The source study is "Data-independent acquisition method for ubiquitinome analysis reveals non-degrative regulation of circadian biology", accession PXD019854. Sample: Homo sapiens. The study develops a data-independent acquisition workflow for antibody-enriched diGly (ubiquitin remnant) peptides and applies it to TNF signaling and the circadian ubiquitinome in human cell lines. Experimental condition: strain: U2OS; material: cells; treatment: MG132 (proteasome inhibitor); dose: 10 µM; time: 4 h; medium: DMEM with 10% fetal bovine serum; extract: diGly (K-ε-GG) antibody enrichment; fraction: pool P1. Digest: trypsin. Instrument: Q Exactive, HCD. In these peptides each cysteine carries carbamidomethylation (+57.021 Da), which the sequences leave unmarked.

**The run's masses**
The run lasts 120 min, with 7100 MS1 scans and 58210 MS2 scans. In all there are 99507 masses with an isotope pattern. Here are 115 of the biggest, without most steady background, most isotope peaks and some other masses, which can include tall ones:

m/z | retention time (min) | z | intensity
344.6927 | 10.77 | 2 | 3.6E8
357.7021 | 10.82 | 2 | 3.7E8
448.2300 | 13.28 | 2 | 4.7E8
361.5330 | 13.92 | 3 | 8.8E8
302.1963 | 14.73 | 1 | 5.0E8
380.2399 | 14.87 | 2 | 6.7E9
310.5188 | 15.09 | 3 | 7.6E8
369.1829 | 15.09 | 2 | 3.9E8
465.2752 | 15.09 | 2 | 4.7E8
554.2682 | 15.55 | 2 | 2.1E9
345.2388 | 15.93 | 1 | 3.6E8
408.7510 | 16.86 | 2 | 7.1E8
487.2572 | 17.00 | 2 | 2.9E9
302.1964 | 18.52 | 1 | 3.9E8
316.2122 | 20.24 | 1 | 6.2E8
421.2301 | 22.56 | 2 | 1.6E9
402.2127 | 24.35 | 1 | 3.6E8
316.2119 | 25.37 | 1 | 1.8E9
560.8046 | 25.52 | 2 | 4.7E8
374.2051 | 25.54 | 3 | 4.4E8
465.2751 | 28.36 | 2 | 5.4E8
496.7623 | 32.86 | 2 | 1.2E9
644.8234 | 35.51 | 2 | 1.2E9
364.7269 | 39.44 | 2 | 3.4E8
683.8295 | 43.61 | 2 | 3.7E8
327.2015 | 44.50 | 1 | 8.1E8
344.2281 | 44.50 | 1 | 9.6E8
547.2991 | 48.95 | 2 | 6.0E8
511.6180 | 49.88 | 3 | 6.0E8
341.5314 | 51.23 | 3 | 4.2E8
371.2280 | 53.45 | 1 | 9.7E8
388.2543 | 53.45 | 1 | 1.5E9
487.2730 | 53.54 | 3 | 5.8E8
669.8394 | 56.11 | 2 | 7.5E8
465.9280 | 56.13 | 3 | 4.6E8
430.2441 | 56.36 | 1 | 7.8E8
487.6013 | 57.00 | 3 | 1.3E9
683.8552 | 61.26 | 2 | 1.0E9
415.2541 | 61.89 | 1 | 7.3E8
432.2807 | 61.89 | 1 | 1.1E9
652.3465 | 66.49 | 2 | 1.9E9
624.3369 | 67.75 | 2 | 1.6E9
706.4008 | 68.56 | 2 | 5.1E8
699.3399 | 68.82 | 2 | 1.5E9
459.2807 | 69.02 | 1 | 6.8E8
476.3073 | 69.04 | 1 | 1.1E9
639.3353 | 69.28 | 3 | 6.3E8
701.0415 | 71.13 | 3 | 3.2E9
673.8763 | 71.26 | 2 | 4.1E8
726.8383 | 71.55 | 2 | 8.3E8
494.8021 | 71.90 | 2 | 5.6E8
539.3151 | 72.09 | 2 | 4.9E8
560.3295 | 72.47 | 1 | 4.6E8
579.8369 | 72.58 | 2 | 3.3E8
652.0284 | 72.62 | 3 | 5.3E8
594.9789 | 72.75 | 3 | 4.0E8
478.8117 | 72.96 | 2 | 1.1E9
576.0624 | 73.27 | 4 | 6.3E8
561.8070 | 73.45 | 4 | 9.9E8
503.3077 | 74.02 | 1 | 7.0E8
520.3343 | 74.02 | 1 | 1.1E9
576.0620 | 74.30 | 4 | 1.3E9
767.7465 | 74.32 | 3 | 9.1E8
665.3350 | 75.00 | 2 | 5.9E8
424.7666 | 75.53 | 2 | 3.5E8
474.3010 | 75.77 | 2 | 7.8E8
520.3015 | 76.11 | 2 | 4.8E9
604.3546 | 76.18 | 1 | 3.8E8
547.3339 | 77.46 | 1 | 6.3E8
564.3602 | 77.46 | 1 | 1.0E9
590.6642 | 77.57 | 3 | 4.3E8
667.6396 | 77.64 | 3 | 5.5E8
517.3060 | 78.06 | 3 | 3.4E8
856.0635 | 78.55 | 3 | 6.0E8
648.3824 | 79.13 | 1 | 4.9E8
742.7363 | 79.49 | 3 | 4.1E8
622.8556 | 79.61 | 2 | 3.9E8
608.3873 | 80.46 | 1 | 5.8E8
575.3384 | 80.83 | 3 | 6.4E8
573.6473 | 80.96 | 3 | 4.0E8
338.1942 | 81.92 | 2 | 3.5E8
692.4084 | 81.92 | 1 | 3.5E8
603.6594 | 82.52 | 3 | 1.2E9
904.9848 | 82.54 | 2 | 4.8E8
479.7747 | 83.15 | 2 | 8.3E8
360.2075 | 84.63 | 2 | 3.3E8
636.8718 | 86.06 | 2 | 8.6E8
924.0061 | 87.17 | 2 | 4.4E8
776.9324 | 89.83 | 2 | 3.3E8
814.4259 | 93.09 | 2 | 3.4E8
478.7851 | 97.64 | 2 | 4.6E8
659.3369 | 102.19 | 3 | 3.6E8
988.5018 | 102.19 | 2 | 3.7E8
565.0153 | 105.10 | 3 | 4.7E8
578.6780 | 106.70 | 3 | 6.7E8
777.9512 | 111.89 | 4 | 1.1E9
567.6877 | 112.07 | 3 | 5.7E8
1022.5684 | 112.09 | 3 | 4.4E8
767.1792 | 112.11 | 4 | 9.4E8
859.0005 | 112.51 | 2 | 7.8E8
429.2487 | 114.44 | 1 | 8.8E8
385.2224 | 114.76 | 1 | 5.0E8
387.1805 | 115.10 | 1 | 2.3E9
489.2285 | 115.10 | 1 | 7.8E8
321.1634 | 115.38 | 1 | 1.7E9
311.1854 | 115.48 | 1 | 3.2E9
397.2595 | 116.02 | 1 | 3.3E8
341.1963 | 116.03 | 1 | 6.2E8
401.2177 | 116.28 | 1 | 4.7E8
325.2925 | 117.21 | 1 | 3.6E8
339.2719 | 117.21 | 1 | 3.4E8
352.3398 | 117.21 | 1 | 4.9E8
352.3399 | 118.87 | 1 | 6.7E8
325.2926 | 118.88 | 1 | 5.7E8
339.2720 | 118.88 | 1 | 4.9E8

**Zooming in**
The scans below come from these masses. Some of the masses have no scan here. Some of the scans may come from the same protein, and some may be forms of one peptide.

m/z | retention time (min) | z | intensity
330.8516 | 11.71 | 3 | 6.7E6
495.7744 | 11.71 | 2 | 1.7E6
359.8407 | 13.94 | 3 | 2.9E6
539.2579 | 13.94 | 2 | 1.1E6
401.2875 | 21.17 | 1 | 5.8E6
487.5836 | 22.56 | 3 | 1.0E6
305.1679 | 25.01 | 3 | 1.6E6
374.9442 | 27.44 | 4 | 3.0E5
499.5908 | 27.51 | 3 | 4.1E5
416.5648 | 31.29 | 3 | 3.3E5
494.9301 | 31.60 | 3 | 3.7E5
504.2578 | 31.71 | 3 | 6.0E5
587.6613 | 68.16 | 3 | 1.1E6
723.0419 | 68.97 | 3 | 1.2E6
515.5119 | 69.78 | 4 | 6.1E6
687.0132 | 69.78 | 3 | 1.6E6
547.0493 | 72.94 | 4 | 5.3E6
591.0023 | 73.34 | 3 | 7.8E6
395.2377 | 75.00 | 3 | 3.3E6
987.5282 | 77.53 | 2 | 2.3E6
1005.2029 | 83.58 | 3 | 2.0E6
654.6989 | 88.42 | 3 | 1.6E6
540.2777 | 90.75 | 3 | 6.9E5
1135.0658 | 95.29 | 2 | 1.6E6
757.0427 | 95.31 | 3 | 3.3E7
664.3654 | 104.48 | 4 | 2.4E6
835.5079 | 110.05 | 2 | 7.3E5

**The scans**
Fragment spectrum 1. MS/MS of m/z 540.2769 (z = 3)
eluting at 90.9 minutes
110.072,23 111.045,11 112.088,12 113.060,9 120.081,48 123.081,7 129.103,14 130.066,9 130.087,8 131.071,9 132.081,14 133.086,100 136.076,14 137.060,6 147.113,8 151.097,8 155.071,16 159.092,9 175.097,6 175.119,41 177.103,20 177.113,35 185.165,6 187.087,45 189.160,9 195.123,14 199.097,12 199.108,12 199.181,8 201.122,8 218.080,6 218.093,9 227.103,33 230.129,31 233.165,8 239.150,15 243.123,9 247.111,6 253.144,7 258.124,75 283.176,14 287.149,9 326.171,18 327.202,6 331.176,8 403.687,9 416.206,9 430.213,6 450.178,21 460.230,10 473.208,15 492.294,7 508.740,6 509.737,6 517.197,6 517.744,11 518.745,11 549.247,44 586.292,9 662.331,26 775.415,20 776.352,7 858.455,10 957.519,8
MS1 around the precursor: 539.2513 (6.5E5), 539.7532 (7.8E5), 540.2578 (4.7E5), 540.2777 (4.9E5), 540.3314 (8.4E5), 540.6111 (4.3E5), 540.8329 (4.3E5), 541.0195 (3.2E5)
Ion assignments: y1 at 175.12, y3 at 450.18, y4 at 549.25, y5 at 662.33, y6 at 775.42, b2 at 258.12, y7-CH4SO at 858.46, y8-CH4SO at 957.52, a2 at 230.13, internal-PEV at 326.17, internal-PEVM[Oxidation] at 473.21, internal-PEVM[Oxidation]I at 586.29, R-NH3 immonium at 112.09, W immonium at 159.09
Leading candidate: AWLPEVM[Oxidation]ILVCDR picked at isotope +1 (prob. 98%)

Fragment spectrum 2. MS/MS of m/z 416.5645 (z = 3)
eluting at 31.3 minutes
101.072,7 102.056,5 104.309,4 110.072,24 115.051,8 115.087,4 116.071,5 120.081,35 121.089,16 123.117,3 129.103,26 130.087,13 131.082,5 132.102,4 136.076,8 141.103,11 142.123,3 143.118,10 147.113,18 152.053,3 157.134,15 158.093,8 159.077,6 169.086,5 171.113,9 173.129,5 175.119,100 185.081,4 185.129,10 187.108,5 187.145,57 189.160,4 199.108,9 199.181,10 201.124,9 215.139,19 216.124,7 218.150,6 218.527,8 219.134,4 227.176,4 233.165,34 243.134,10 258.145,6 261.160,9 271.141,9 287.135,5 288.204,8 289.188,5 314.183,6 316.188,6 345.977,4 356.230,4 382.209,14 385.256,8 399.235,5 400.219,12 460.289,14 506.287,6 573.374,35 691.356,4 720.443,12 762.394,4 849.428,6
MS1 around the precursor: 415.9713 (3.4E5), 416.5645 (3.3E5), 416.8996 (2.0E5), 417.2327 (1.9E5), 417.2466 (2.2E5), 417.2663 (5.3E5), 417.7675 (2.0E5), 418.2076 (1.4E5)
Ion assignments: y1 at 147.11, y2 at 218.15, y3 at 289.19, y5 at 691.36, y6 at 762.39, y7 at 849.43, b2 at 215.14, y1-H2O at 129.10, y1-NH3 at 130.09, y2-NH3 at 201.12, a2 at 187.15
Leading candidate: TLLASACK[GG]AAK (prob. 99%)

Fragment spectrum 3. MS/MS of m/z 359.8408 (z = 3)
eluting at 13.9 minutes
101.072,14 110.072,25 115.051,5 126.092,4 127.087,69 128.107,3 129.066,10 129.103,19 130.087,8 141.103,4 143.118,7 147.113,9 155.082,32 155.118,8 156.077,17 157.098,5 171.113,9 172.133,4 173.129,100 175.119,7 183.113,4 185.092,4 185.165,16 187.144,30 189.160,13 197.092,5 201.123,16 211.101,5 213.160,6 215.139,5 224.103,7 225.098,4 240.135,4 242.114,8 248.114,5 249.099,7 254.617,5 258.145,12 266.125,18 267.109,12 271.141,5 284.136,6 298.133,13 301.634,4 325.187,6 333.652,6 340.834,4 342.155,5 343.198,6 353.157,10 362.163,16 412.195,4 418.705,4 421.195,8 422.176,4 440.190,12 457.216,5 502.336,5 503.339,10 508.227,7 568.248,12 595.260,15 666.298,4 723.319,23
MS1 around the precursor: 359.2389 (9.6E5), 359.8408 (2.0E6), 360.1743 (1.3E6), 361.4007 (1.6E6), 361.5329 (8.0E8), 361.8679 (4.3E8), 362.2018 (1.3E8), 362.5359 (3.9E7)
Ion assignments: y1 at 156.08, y2 at 284.14, y3 at 421.20, y3^2 at 211.10, y4 at 508.23, y4^2 at 254.62, y5 at 595.26, y5^2 at 298.13, y6 at 666.30, y6^2 at 333.65, y7 at 723.32, y7^2 at 362.16, y8^2 at 418.71, y10^3 at 340.83, b2 at 155.08, b3 at 242.11, y2-H2O at 266.13, y2-NH3 at 267.11, y7-H2O^2 at 353.16, b3-H2O at 224.10, a2 at 127.09, internal-SLG-H2O at 240.14, internal-SLG at 258.15, internal-SSHQ at 440.19, Q immonium at 101.07, H immonium at 110.07
Leading candidate: GPSLGASSHQH (prob. 99%)

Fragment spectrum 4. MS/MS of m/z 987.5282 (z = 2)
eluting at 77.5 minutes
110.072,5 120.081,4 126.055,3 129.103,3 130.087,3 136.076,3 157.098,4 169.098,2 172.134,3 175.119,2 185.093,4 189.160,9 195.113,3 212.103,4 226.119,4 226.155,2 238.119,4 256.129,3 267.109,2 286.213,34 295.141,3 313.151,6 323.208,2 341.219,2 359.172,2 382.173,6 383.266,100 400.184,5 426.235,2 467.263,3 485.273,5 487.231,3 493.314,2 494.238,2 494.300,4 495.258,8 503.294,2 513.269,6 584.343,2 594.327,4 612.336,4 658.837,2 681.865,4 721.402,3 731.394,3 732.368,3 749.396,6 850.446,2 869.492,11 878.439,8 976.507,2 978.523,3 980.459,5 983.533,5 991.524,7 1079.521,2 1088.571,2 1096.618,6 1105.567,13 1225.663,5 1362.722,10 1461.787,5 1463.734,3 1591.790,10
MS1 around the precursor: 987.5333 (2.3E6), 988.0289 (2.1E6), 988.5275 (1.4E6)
Ion assignments: nothing assigned
Leading candidate: no confident match

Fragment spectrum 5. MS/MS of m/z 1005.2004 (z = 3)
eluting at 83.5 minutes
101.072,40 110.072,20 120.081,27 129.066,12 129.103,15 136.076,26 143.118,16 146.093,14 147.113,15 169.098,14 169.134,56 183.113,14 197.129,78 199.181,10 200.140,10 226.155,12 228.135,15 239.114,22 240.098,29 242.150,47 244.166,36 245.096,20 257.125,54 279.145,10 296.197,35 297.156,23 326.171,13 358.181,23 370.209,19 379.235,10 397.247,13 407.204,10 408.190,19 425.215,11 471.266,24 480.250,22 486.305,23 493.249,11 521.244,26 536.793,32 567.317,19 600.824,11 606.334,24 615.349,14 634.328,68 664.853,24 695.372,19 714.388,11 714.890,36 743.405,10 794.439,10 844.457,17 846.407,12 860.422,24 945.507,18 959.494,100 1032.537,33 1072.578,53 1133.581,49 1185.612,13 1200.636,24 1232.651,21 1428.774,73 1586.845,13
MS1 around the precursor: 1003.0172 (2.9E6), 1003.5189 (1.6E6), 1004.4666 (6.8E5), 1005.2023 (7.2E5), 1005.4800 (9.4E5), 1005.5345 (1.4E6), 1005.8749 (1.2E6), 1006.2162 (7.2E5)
Ion assignments: y1 at 147.11, y2 at 244.17, y3 at 486.31, y4 at 615.35, y5 at 743.41, y6 at 844.46, y7 at 945.51, y8 at 1032.54, y9 at 1133.58, y10 at 1232.65, y12 at 1428.77, y12^2 at 714.89, y14 at 1586.85, b3 at 358.18, b4 at 471.27, b5 at 634.33, b7 at 860.42, b8 at 959.49, b9 at 1072.58, b10 at 1200.64, y1-H2O at 129.10, y2-H2O at 226.16, a5 at 606.33, internal-AP at 169.10, internal-PV-CO at 169.13, internal-PV at 197.13, internal-QV-CO at 200.14, internal-QV at 228.14, internal-IQ at 242.15, internal-PM[Oxidation] at 245.10, internal-QQ at 257.13, internal-PVV at 296.20, internal-PEV at 326.17, internal-IQQ at 370.21, internal-PVVT at 397.25, internal-PM[Oxidation]LY at 521.24, internal-PEVIQ at 567.32, internal-PEVIQQ at 695.37, Q immonium at 101.07, Y immonium at 136.08
Leading candidate: LPM[Oxidation]LYPEVIQQVSAPVVTSTTQEK[GG]PK (prob. 99%)

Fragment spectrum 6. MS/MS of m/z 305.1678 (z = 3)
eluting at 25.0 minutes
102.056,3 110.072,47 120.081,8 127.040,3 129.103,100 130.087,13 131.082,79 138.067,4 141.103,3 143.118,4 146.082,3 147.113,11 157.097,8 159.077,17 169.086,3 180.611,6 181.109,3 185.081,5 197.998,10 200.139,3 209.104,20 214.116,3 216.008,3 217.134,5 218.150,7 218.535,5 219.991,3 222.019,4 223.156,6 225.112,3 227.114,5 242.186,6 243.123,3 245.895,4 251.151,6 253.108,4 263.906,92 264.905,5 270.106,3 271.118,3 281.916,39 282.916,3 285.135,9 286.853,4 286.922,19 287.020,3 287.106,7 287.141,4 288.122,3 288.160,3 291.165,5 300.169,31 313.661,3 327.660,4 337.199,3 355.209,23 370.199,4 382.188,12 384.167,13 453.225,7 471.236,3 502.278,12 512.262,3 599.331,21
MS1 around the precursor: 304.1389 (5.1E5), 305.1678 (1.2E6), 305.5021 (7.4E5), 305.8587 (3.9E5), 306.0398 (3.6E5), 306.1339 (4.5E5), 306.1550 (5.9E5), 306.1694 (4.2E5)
Ion assignments: y1 at 147.11, y2 at 218.15, y3 at 355.21, y4 at 502.28, y5 at 599.33, y5^2 at 300.17, b2 at 159.08, y1-H2O at 129.10, y1-NH3 at 130.09, y2-H2O at 200.14, y3-H2O at 337.20, a2 at 131.08, internal-PFH at 382.19, internal-PFHA at 453.23, H immonium at 110.07, F immonium at 120.08
Leading candidate: SAGVPFHAK (prob. 99%)

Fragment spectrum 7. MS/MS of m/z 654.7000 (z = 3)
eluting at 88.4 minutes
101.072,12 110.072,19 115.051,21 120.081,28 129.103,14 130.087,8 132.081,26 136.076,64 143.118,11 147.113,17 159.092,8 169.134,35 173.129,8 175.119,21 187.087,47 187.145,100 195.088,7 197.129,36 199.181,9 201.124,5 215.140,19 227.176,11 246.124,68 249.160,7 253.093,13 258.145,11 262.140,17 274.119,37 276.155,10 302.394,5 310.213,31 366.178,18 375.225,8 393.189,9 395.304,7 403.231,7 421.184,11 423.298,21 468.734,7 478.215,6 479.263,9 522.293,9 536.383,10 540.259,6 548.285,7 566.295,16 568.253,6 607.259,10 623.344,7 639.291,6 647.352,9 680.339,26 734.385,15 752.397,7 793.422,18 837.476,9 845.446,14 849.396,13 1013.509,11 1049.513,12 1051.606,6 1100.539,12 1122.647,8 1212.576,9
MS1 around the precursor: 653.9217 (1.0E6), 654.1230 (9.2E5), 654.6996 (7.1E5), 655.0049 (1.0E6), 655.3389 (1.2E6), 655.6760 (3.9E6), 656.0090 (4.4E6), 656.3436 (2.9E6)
Ion assignments: y1 at 147.11, y2 at 276.16, y4 at 478.22, y5 at 607.26, y6 at 849.40, y8 at 1049.51, y9 at 1212.58, b2 at 215.14, y1-H2O at 129.10, y1-NH3 at 130.09, y2-H2O at 258.15, y3-H2O^2 at 187.09, b2-H2O at 197.13, a2 at 187.15, internal-LPV at 310.21, internal-LPVL at 423.30, internal-PVLLL at 536.38, Y immonium at 136.08
Leading candidate: TLPVLLLYSIK[GG]ESDEK (prob. 99%)
Probable second peptide in the scan: DHLLSVSLSGYINYLDR/3 at m/z 655.68, with y1 at 175.12, b2 at 253.09, b3 at 366.18, y3 at 403.23, b4 at 479.26, b5 at 566.30, y5 at 680.34, b7 at 752.40, y6 at 793.42, y8 at 1013.51, y9 at 1100.54

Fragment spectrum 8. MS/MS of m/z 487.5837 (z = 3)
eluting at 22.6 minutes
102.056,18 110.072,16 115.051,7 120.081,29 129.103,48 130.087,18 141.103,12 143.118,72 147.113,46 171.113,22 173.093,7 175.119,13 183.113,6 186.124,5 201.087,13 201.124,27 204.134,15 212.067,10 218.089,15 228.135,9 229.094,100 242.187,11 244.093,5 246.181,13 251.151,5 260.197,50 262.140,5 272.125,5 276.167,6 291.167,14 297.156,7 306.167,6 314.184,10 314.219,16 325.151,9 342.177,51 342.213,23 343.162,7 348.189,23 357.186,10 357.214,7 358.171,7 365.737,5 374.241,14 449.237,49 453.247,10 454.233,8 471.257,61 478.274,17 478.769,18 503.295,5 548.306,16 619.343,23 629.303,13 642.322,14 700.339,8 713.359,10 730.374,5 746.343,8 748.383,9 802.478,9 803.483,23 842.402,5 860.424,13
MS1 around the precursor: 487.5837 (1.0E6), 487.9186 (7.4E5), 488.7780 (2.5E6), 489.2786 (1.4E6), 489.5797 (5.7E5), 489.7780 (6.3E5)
Ion assignments: y1 at 147.11, y2 at 204.13, y3 at 291.17, y4 at 348.19, y5 at 449.24, y6 at 548.31, y7 at 619.34, y8 at 748.38, b2 at 357.19, b5 at 642.32, b6 at 713.36, b7 at 842.40, b12^2 at 629.30, y1-H2O at 129.10, y1-NH3 at 130.09, y2-H2O at 186.12, y8-H2O at 730.37, internal-AAE at 272.13, internal-AAEA at 343.16, E immonium at 102.06
Leading candidate: NK[GG]DVAAEAVTGSGK (prob. 99%)

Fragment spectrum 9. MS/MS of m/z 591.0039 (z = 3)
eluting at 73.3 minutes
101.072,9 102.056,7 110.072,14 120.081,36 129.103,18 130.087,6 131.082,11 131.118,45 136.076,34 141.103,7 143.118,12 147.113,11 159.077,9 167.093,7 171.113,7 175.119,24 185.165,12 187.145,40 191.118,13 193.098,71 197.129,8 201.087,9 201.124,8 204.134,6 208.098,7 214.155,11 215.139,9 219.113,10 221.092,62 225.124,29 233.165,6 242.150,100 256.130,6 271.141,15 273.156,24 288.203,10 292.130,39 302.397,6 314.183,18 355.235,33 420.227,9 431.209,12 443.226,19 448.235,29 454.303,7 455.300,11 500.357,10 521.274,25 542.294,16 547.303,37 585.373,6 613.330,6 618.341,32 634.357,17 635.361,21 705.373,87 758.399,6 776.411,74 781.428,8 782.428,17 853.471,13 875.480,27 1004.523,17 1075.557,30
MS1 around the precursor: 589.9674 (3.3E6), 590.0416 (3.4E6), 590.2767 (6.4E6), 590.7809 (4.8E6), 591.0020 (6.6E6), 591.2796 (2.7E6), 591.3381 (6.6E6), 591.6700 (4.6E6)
Ion assignments: y1 at 175.12, y2 at 288.20, y3 at 448.24, y4 at 547.30, y5 at 618.34, y6 at 705.37, y7 at 776.41, y8 at 875.48, y9 at 1004.52, y10 at 1075.56, b2 at 242.15, b3 at 355.24, b4 at 454.30, y3-NH3 at 431.21, y7-H2O at 758.40, b2-NH3 at 225.12, a2 at 214.16, internal-AS-CO at 131.08, internal-VA-CO at 143.12, internal-AS at 159.08, internal-VA at 171.11, internal-AE at 201.09, internal-K[GG]A at 314.18, internal-K[GG]AE at 443.23, internal-LVK[GG] at 455.30, internal-VK[GG]AE at 542.29, Q immonium at 101.07, E immonium at 102.06
Leading candidate: IQLVK[GG]AEVASAVCLR (prob. 99%)

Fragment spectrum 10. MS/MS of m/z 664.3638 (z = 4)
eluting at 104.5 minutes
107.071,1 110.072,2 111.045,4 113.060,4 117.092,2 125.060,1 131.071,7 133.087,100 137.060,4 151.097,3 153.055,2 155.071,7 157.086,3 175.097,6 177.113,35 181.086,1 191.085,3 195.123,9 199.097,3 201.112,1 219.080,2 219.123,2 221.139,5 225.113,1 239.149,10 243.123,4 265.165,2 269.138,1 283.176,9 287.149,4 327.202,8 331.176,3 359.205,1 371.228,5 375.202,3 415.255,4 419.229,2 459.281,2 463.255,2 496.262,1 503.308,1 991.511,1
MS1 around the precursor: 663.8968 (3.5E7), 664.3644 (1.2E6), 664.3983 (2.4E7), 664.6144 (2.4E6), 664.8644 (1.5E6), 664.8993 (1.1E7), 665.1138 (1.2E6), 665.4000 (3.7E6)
Ion assignments: y3 at 359.21, y4 at 496.26, y9 at 991.51, y9^3 at 331.18, b2 at 219.08, a2 at 191.09, H immonium at 110.07
Leading candidate: M[Oxidation]ALEIGALHLILVCLSALSHHSPR (prob. 60%) or something unlisted (prob. 40%)

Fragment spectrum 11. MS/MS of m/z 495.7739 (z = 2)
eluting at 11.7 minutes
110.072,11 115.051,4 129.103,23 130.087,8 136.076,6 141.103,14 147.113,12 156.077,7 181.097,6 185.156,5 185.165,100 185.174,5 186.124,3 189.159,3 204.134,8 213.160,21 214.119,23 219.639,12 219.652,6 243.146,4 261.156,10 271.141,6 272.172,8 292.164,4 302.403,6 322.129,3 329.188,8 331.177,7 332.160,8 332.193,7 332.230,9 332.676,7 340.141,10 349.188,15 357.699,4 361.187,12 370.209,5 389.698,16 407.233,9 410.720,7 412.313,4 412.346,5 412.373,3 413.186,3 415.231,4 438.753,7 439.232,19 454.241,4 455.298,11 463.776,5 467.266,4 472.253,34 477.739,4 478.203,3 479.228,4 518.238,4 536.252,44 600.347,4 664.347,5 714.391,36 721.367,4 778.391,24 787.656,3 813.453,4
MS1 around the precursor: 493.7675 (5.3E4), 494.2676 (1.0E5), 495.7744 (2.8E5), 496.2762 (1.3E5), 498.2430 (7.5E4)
Ion assignments: y1 at 147.11, y2 at 204.13, y3 at 261.16, y4 at 332.19, y5 at 479.23, y6 at 536.25, y7 at 778.39, y7^2 at 389.70, y8^2 at 439.23, b2 at 213.16, b3 at 455.30, y1-H2O at 129.10, y1-NH3 at 130.09, y2-H2O at 186.12, y3-H2O at 243.15, y5-CH4SO at 415.23, y6-CH4SO at 472.25, y7-CH4SO at 714.39, y7-CH4SO^2 at 357.70, y8-CH4SO at 813.45, y8-CH4SO^2 at 407.23, a2 at 185.17, precursor-CH4SO^2 at 463.78, internal-GG at 115.05, internal-K[GG]GM[Oxidation]A at 518.24
Leading candidate: LVK[GG]GM[Oxidation]AGGK (prob. 99%)

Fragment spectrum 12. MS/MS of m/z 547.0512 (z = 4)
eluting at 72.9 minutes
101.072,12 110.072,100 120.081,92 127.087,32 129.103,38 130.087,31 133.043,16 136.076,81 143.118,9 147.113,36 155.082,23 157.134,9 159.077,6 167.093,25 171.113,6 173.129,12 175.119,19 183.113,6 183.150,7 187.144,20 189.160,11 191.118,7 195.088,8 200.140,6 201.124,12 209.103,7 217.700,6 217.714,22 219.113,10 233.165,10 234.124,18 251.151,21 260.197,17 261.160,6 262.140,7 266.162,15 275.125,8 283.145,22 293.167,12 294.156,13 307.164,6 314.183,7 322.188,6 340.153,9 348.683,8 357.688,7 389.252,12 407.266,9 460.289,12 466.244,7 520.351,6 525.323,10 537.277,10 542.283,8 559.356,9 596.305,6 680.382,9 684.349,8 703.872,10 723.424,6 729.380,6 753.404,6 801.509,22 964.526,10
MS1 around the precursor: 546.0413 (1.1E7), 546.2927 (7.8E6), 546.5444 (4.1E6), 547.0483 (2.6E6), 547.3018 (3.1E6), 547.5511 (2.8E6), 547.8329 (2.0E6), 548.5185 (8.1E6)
Ion assignments: y1 at 147.11, y2 at 260.20, y3 at 407.27, y4 at 520.35, y5 at 680.38, y8 at 964.53, b2 at 155.08, b5 at 542.28, b6^2 at 307.16, b7^2 at 357.69, b14^2 at 703.87, b15^2 at 753.40, y1-H2O at 129.10, y1-NH3 at 130.09, b7-H2O^2 at 348.68, a2 at 127.09, Q immonium at 101.07, H immonium at 110.07, F immonium at 120.08, C(cam) immonium at 133.04
Leading candidate: GPLHHATVLGHTGQVCLFLK (prob. 99%)

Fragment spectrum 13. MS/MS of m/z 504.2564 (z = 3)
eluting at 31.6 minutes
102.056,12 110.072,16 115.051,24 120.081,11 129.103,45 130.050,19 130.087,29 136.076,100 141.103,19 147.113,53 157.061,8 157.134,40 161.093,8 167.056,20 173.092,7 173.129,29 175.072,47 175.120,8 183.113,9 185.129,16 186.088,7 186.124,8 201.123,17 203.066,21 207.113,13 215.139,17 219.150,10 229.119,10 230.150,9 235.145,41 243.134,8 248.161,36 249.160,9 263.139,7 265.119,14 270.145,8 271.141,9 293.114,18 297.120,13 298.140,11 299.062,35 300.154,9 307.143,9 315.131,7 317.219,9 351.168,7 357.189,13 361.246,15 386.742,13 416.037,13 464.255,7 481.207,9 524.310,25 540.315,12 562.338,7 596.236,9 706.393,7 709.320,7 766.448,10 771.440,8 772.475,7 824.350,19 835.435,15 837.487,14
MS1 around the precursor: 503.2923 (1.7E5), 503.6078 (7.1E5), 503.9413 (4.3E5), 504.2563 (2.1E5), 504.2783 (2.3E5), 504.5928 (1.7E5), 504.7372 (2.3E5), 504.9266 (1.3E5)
Ion assignments: y1 at 147.11, y3 at 317.22, y4 at 464.26, y5 at 706.39, y6 at 835.44, b2 at 263.14, y1-H2O at 129.10, y1-NH3 at 130.09, y6-CH4SO at 771.44, a2 at 235.15, internal-EAN-H2O at 297.12, internal-EAN at 315.13, E immonium at 102.06, Y immonium at 136.08
Leading candidate: VYEANVEK[GG]M[Oxidation]GIK (prob. 99%)

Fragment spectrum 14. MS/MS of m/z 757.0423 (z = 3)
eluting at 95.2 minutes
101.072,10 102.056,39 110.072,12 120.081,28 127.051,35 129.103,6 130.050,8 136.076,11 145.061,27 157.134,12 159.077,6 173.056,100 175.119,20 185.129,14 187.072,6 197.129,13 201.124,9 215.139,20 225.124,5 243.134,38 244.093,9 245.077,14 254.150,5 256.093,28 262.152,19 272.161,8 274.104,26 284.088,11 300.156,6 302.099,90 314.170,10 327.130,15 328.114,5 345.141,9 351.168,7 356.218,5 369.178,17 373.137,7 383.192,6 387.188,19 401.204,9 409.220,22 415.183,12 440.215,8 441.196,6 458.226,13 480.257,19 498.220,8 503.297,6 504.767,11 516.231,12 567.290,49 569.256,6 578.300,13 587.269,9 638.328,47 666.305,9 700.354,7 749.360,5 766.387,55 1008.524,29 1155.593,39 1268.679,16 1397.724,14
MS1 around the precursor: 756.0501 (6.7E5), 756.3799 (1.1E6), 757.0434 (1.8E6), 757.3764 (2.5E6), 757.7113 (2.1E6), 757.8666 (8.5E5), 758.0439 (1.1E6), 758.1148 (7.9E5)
Ion assignments: y1 at 175.12, y2 at 262.15, y3 at 409.22, y4 at 480.26, y5 at 567.29, y6 at 638.33, y7 at 766.39, y8 at 1008.52, y8^2 at 504.77, y9 at 1155.59, y9^2 at 578.30, y10 at 1268.68, y11 at 1397.72, b2 at 173.06, b3 at 302.10, b4 at 415.18, y7-NH3 at 749.36, b3-H2O at 284.09, a2 at 145.06, a3 at 274.10, a4 at 387.19, internal-LA-CO at 157.13, internal-SA at 159.08, internal-LA at 185.13, internal-AD at 187.07, internal-EL-CO at 215.14, internal-EL-H2O at 225.12, internal-EL at 243.13, internal-DE at 245.08, internal-SAL-H2O at 254.15, internal-SAL at 272.16, internal-LAD at 300.16, internal-ELA at 314.17, internal-ADSA at 345.14, internal-LEI at 356.22, internal-SALE at 401.20, internal-IFK[GG] at 503.30, Q immonium at 101.07, E immonium at 102.06, F immonium at 120.08
Leading candidate: GDELADSALEIFK[GG]QASAFSR (prob. 99%)

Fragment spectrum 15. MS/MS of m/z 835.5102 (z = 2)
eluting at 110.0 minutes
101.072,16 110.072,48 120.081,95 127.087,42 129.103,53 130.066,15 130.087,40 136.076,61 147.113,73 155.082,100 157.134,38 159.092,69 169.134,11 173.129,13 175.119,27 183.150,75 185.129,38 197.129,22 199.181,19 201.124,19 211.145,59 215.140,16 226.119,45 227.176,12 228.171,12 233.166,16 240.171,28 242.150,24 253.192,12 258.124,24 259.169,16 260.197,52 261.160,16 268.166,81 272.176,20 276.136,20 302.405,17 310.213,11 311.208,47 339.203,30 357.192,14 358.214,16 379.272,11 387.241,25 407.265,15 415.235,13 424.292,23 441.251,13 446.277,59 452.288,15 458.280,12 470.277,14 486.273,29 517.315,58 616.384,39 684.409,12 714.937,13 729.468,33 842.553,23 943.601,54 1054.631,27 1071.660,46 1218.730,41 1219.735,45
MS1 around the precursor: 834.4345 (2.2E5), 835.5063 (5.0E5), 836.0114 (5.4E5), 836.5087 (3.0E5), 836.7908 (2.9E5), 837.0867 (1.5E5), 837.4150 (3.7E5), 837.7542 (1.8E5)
Ion assignments: y1 at 147.11, y2 at 260.20, y3 at 446.28, y4 at 517.32, y5 at 616.38, y6 at 729.47, y7 at 842.55, y8 at 943.60, y9 at 1071.66, y10 at 1218.73, y12^2 at 714.94, b2 at 185.13, b3 at 242.15, b4 at 339.20, b5 at 452.29, b10 at 1054.63, y1-H2O at 129.10, y1-NH3 at 130.09, a2 at 157.13, a4 at 311.21, a5 at 424.29, internal-GP-CO at 127.09, internal-GP at 155.08, internal-PL-CO at 183.15, internal-TL-H2O at 197.13, internal-LI-CO at 199.18, internal-PL at 211.15, internal-TL at 215.14, internal-AGP at 226.12, internal-LI at 227.18, internal-LF-CO at 233.17, internal-AW at 258.12, internal-LF at 261.16, internal-GPL at 268.17, internal-FQ at 276.14, internal-VAW at 357.19, internal-PLF at 358.21, internal-GPLF at 415.24, internal-IVAW at 470.28, internal-PLFQ at 486.27, Q immonium at 101.07, F immonium at 120.08, W immonium at 159.09, y10 M+1 at 1219.74
Leading candidate: LAGPLFQTLIVAWIK (prob. 99%)

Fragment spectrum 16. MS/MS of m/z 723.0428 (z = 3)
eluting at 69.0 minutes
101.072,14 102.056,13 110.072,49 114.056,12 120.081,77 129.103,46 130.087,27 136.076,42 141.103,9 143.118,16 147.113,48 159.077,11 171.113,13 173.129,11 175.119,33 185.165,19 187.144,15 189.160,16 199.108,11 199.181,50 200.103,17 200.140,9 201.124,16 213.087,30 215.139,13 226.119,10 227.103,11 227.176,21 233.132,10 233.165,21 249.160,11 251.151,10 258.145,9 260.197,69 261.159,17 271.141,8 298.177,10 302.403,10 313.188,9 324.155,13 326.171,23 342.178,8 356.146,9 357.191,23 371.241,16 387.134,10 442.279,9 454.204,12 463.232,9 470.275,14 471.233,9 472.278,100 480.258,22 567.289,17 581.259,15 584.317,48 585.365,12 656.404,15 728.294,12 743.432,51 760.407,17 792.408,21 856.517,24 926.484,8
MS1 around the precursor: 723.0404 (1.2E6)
Ion assignments: y1 at 147.11, y2 at 260.20, y4 at 472.28, y5 at 585.37, y6 at 656.40, y7 at 743.43, y8 at 856.52, y14^2 at 792.41, b2 at 357.19, b3 at 471.23, b4 at 584.32, y1-H2O at 129.10, y1-NH3 at 130.09, b3-NH3 at 454.20, b4-NH3 at 567.29, b6-H2O at 760.41, internal-PPE at 324.16, internal-LPD at 326.17, internal-PEE at 356.15, internal-K[GG]NL at 470.28, internal-PPEEQ at 581.26, internal-PPEEQM[Oxidation] at 728.29, Q immonium at 101.07, E immonium at 102.06
Leading candidate: NK[GG]NLPPEEQM[Oxidation]ISALPDIK (prob. 99%)

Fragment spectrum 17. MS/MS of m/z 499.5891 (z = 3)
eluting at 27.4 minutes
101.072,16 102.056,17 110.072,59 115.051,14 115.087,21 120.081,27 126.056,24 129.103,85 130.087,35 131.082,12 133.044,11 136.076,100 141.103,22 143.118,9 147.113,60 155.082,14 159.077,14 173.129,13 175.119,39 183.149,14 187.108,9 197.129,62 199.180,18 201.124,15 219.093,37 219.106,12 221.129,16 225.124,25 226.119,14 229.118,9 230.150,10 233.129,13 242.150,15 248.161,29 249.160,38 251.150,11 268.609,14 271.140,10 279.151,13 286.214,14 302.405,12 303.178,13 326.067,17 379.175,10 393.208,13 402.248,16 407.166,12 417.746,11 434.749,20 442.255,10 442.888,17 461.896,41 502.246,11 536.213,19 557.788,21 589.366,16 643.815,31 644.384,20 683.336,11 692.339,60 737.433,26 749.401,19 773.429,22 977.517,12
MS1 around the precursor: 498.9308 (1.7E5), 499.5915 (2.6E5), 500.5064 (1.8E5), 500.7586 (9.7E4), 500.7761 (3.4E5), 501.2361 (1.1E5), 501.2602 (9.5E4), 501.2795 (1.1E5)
Ion assignments: y1 at 147.11, y2 at 248.16, y4 at 589.37, y5 at 749.40, y7 at 977.52, y8^2 at 557.79, y10^2 at 643.82, y11^2 at 692.34, y11^3 at 461.90, y1-H2O at 129.10, y1-NH3 at 130.09, y2-H2O at 230.15, y11-H2O^2 at 683.34, b5-H2O at 502.25, a2 at 183.15, internal-PGDH at 407.17, internal-PGDHE at 536.21, E immonium at 102.06, H immonium at 110.07, C(cam) immonium at 133.04
Leading candidate: LPGDHEVCK[GG]VTK (prob. 99%)

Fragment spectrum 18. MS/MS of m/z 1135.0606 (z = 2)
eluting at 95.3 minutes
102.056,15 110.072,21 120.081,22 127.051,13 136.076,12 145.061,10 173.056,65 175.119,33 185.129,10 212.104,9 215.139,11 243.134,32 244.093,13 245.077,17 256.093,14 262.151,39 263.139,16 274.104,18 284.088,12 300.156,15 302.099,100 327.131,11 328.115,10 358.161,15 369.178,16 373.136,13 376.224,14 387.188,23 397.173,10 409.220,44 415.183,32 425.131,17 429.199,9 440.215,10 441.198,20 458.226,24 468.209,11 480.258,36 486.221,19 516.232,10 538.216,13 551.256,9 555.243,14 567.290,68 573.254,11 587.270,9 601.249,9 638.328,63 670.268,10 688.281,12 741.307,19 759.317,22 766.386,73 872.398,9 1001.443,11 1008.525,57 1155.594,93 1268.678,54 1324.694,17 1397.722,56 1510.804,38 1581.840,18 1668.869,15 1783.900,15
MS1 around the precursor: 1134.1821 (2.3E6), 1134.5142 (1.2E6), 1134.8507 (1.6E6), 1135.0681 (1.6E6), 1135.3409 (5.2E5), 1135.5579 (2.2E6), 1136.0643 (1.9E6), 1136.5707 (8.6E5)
Same neutral mass as scan 14, at another charge and at about the same time. The peaks in common include scan 14's y4, y5, y6, y7, y8, y9, y10 and y11.
Ion assignments: y1 at 175.12, y2 at 262.15, y3 at 409.22, y4 at 480.26, y5 at 567.29, y6 at 638.33, y7 at 766.39, y8 at 1008.53, y9 at 1155.59, y10 at 1268.68, y11 at 1397.72, y12 at 1510.80, y13 at 1581.84, y14 at 1668.87, y15 at 1783.90, b2 at 173.06, b3 at 302.10, b4 at 415.18, b5 at 486.22, b6 at 601.25, b7 at 688.28, b8 at 759.32, b9 at 872.40, b10 at 1001.44, b3-H2O at 284.09, b4-H2O at 397.17, b5-H2O at 468.21, b7-H2O at 670.27, b8-H2O at 741.31, a2 at 145.06, a3 at 274.10, a4 at 387.19, a5 at 458.23, a6 at 573.25, internal-LA at 185.13, internal-EL-CO at 215.14, internal-EL at 243.13, internal-DE at 245.08, internal-LAD at 300.16, internal-DEL at 358.16, internal-DELA at 429.20, E immonium at 102.06, F immonium at 120.08
Leading candidate: GDELADSALEIFK[GG]QASAFSR (prob. 99%)

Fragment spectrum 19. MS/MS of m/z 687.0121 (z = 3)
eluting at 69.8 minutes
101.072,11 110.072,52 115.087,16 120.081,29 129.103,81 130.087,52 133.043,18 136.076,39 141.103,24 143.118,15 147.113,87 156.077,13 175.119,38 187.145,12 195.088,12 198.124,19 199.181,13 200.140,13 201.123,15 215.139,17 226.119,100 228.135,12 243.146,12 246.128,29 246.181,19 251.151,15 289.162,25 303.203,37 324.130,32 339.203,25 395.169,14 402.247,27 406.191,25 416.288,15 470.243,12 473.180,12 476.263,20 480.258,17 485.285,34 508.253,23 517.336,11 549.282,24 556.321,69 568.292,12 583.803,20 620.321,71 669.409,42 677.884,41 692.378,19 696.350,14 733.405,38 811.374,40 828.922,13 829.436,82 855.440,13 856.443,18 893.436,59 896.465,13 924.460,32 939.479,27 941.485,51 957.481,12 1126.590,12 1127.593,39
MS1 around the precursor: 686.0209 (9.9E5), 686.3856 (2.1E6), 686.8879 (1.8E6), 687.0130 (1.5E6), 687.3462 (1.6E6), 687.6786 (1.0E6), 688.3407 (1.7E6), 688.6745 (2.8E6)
Ion assignments: y1 at 175.12, y2 at 289.16, y3 at 402.25, y4 at 549.28, y5 at 620.32, y6 at 733.41, y7 at 893.44, y8^2 at 568.29, b2 at 226.12, b3 at 339.20, b4 at 476.26, b6 at 696.35, b7 at 811.37, b7^2 at 406.19, b8 at 924.46, b9^2 at 583.80, y4-CH4SO at 485.29, y5-CH4SO at 556.32, y6-CH4SO at 669.41, y7-CH4SO at 829.44, a2 at 198.12, a8 at 896.47, internal-HGYD at 473.18, Q immonium at 101.07, H immonium at 110.07, C(cam) immonium at 133.04, Y immonium at 136.08
Leading candidate: PQIHGYDLK[GG]CLAM[Oxidation]INR (prob. 99%)

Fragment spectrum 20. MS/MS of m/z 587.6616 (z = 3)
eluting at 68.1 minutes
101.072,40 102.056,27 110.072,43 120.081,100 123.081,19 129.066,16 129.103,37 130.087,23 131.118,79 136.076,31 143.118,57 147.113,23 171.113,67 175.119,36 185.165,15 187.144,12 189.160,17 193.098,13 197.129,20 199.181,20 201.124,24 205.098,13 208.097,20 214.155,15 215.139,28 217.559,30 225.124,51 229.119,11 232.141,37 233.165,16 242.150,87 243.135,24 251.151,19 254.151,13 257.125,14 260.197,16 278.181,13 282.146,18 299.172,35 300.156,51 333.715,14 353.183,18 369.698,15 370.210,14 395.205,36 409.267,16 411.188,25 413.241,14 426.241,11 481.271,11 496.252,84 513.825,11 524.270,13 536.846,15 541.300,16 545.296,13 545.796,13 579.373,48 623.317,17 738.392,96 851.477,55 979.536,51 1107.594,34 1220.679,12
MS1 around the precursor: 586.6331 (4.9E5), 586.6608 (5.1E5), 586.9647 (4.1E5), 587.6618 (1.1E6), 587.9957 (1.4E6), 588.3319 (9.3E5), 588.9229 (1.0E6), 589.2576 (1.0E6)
Ion assignments: y1 at 175.12, y2 at 232.14, y3 at 395.21, y4 at 496.25, y5 at 738.39, y5^2 at 369.70, y6 at 851.48, y6^2 at 426.24, y7 at 979.54, y8 at 1107.59, y9 at 1220.68, b2 at 242.15, b3 at 299.17, b5 at 541.30, y8-H2O^2 at 545.30, b2-NH3 at 225.12, b3-NH3 at 282.15, b5-NH3 at 524.27, a2 at 214.16, internal-GL-CO at 143.12, internal-GL at 171.11, internal-LE-CO at 215.14, internal-LE at 243.14, internal-QQ at 257.13, internal-GLE at 300.16, internal-LQQ at 370.21, internal-GLEL at 413.24, Q immonium at 101.07, E immonium at 102.06, Y immonium at 136.08, y8-H2O^2 M+1 at 545.80
Leading candidate: IQGLELQQIK[GG]TYGR (prob. 99%)

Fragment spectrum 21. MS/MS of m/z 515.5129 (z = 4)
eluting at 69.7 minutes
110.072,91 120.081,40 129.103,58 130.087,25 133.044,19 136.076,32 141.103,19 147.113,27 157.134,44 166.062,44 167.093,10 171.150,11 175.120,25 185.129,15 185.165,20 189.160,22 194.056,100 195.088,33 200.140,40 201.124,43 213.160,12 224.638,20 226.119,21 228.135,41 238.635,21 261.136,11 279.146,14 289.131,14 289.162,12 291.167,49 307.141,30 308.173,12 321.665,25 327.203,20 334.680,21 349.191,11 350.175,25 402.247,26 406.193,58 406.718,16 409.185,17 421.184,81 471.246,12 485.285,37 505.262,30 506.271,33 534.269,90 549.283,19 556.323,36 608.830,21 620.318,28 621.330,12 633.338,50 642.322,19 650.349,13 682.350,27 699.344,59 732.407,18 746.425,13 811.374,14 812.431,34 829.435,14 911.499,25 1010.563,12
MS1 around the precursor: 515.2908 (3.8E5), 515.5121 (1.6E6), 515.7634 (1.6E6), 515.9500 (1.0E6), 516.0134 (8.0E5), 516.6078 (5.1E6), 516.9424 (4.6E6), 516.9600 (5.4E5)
The same neutral mass as scan 19, in a different charge state and at about the same time. Shared peaks include that scan's b2, b7, b7^2, y1, y2, y3, y4 and y5.
Ion assignments: y1 at 175.12, y2 at 289.16, y3 at 402.25, y4 at 549.28, y5 at 620.32, y10^2 at 682.35, b2 at 226.12, b4^2 at 238.64, b7 at 811.37, b7^2 at 406.19, y4-CH4SO at 485.29, y5-CH4SO at 556.32, y7-CH4SO at 829.44, y10-CH4SO^2 at 650.35, H immonium at 110.07, C(cam) immonium at 133.04, Y immonium at 136.08
Leading candidate: PQIHGYDLK[GG]CLAM[Oxidation]INR (prob. 99%)

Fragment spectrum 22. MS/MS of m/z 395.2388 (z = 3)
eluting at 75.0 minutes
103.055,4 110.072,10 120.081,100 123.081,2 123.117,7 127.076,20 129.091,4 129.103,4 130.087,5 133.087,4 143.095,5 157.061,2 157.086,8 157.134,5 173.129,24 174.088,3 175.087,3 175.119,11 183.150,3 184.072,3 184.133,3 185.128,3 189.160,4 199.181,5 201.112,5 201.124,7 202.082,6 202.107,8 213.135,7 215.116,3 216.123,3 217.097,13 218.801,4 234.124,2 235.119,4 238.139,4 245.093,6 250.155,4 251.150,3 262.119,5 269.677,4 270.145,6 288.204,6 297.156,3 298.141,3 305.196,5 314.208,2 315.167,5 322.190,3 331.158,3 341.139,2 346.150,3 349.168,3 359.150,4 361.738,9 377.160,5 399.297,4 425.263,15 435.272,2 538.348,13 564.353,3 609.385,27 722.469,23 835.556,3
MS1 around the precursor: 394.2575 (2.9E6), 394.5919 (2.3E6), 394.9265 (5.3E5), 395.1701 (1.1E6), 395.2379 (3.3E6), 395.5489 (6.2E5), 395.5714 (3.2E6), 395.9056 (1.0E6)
Ion assignments: y1 at 175.12, y2 at 288.20, y3 at 425.26, y3^2 at 213.14, y4 at 538.35, y4^2 at 269.68, y5 at 609.39, y5^2 at 305.20, y6 at 722.47, y6^2 at 361.74, y7 at 835.56, b2 at 262.12, b2-NH3 at 245.09, a2 at 234.12, internal-LA-CO at 157.13, internal-SI-CO at 173.13, internal-NS-CO at 174.09, internal-NS-H2O at 184.07, internal-LA at 185.13, internal-SI at 201.12, internal-NS at 202.08, internal-LH at 251.15, internal-NSI-H2O at 297.16, internal-SIL at 314.21, internal-NSI at 315.17, internal-ALH at 322.19, internal-LALH at 435.27, H immonium at 110.07, F immonium at 120.08
Leading candidate: FNSILALHLR (prob. 99%)

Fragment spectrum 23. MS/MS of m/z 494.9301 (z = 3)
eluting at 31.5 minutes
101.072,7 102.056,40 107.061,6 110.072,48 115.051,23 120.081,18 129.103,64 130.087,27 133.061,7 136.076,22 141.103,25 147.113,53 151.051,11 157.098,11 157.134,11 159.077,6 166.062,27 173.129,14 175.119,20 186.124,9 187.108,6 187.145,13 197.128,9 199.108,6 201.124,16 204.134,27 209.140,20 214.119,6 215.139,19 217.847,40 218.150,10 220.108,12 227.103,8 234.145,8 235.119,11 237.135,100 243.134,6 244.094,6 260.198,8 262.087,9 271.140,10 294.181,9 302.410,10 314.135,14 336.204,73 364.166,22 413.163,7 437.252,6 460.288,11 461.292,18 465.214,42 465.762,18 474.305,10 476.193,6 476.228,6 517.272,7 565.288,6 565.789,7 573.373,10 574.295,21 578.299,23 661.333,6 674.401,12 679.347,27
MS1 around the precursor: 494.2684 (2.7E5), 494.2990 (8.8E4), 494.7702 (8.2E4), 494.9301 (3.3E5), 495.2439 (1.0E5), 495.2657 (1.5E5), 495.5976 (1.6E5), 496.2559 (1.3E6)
Ion assignments: y1 at 147.11, y2 at 204.13, y3 at 364.17, y4 at 465.21, y5 at 578.30, y6 at 679.35, y9^2 at 574.30, b2 at 237.14, b3 at 336.20, y1-H2O at 129.10, y1-NH3 at 130.09, y2-H2O at 186.12, y2-NH3 at 187.11, y6-H2O at 661.33, y9-H2O^2 at 565.29, a2 at 209.14, internal-TL-CO at 187.15, internal-VP at 197.13, internal-PE-CO at 199.11, internal-TL at 215.14, internal-PE at 227.10, internal-TC at 262.09, E immonium at 102.06, H immonium at 110.07, y9-H2O^2 M+1 at 565.79
Leading candidate: VHVPEK[GG]TLTCGK (prob. 99%)

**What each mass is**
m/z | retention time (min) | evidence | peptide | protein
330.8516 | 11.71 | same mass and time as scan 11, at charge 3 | LVK[GG]GM[Oxidation]AGGK | BIRC6
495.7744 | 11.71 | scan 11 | LVK[GG]GM[Oxidation]AGGK | BIRC6
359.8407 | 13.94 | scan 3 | GPSLGASSHQH | CENPA
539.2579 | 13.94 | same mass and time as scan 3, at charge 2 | GPSLGASSHQH | CENPA
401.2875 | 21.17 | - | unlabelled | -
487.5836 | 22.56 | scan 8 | NK[GG]DVAAEAVTGSGK | DDX55
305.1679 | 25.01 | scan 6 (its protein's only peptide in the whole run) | SAGVPFHAK | NELFA (rests on one peptide)
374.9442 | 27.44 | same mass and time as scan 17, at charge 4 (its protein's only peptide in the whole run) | LPGDHEVCK[GG]VTK | INPP5F (rests on one peptide)
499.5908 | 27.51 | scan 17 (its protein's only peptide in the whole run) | LPGDHEVCK[GG]VTK | INPP5F (rests on one peptide)
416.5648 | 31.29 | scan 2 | TLLASACK[GG]AAK | ELP2
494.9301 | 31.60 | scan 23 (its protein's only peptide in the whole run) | VHVPEK[GG]TLTCGK | ZNF671 (rests on one peptide)
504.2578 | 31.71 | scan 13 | VYEANVEK[GG]M[Oxidation]GIK | ACAP2
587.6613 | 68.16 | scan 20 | IQGLELQQIK[GG]TYGR | PXK
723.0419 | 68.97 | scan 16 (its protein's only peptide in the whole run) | NK[GG]NLPPEEQM[Oxidation]ISALPDIK | PPM1G (rests on one peptide)
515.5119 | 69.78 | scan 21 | PQIHGYDLK[GG]CLAM[Oxidation]INR | ELP2
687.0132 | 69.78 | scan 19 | PQIHGYDLK[GG]CLAM[Oxidation]INR | ELP2
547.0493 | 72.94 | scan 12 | GPLHHATVLGHTGQVCLFLK | ACAP2
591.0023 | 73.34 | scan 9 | IQLVK[GG]AEVASAVCLR | BIRC6
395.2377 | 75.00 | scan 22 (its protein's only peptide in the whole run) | FNSILALHLR | ZNF219 (rests on one peptide)
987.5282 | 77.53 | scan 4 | unlabelled | -
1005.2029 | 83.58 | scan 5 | LPM[Oxidation]LYPEVIQQVSAPVVTSTTQEK[GG]PK | BIRC6
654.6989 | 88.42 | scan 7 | TLPVLLLYSIK[GG]ESDEK | BIRC6
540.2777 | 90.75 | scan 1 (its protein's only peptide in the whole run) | AWLPEVM[Oxidation]ILVCDR picked at isotope +1 | AAGAB (rests on one peptide)
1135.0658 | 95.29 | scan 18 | GDELADSALEIFK[GG]QASAFSR | TGFBI
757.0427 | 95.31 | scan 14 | GDELADSALEIFK[GG]QASAFSR | TGFBI
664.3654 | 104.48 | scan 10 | M[Oxidation]ALEIGALHLILVCLSALSHHSPR (uncertain) | BIRC6, if the peptide is right
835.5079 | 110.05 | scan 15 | LAGPLFQTLIVAWIK | RALGAPA1

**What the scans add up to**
- Scans 2, 19 and 21: 2 peptides of Elongator complex protein 2 (ELP2, Q6IA86). These scans cover residues 434-449 and 580-590 of its 826 residues.
- Scans 5, 7, 9 and 11: 4 peptides of Dual E2 ubiquitin-conjugating enzyme/E3 ubiquitin-protein ligase BIRC6 (BIRC6, Q9NR09). These scans cover residues 626-641, 1208-1216, 3267-3281 and 4087-4112 of its 4857 residues. Scan 10 may belong here too.
- Scans 12 and 13: 2 peptides of Arf-GAP with coiled-coil, ANK repeat and PH domain-containing protein 2 (ACAP2, Q15057). These scans cover residues 478-489 and 676-695 of its 778 residues.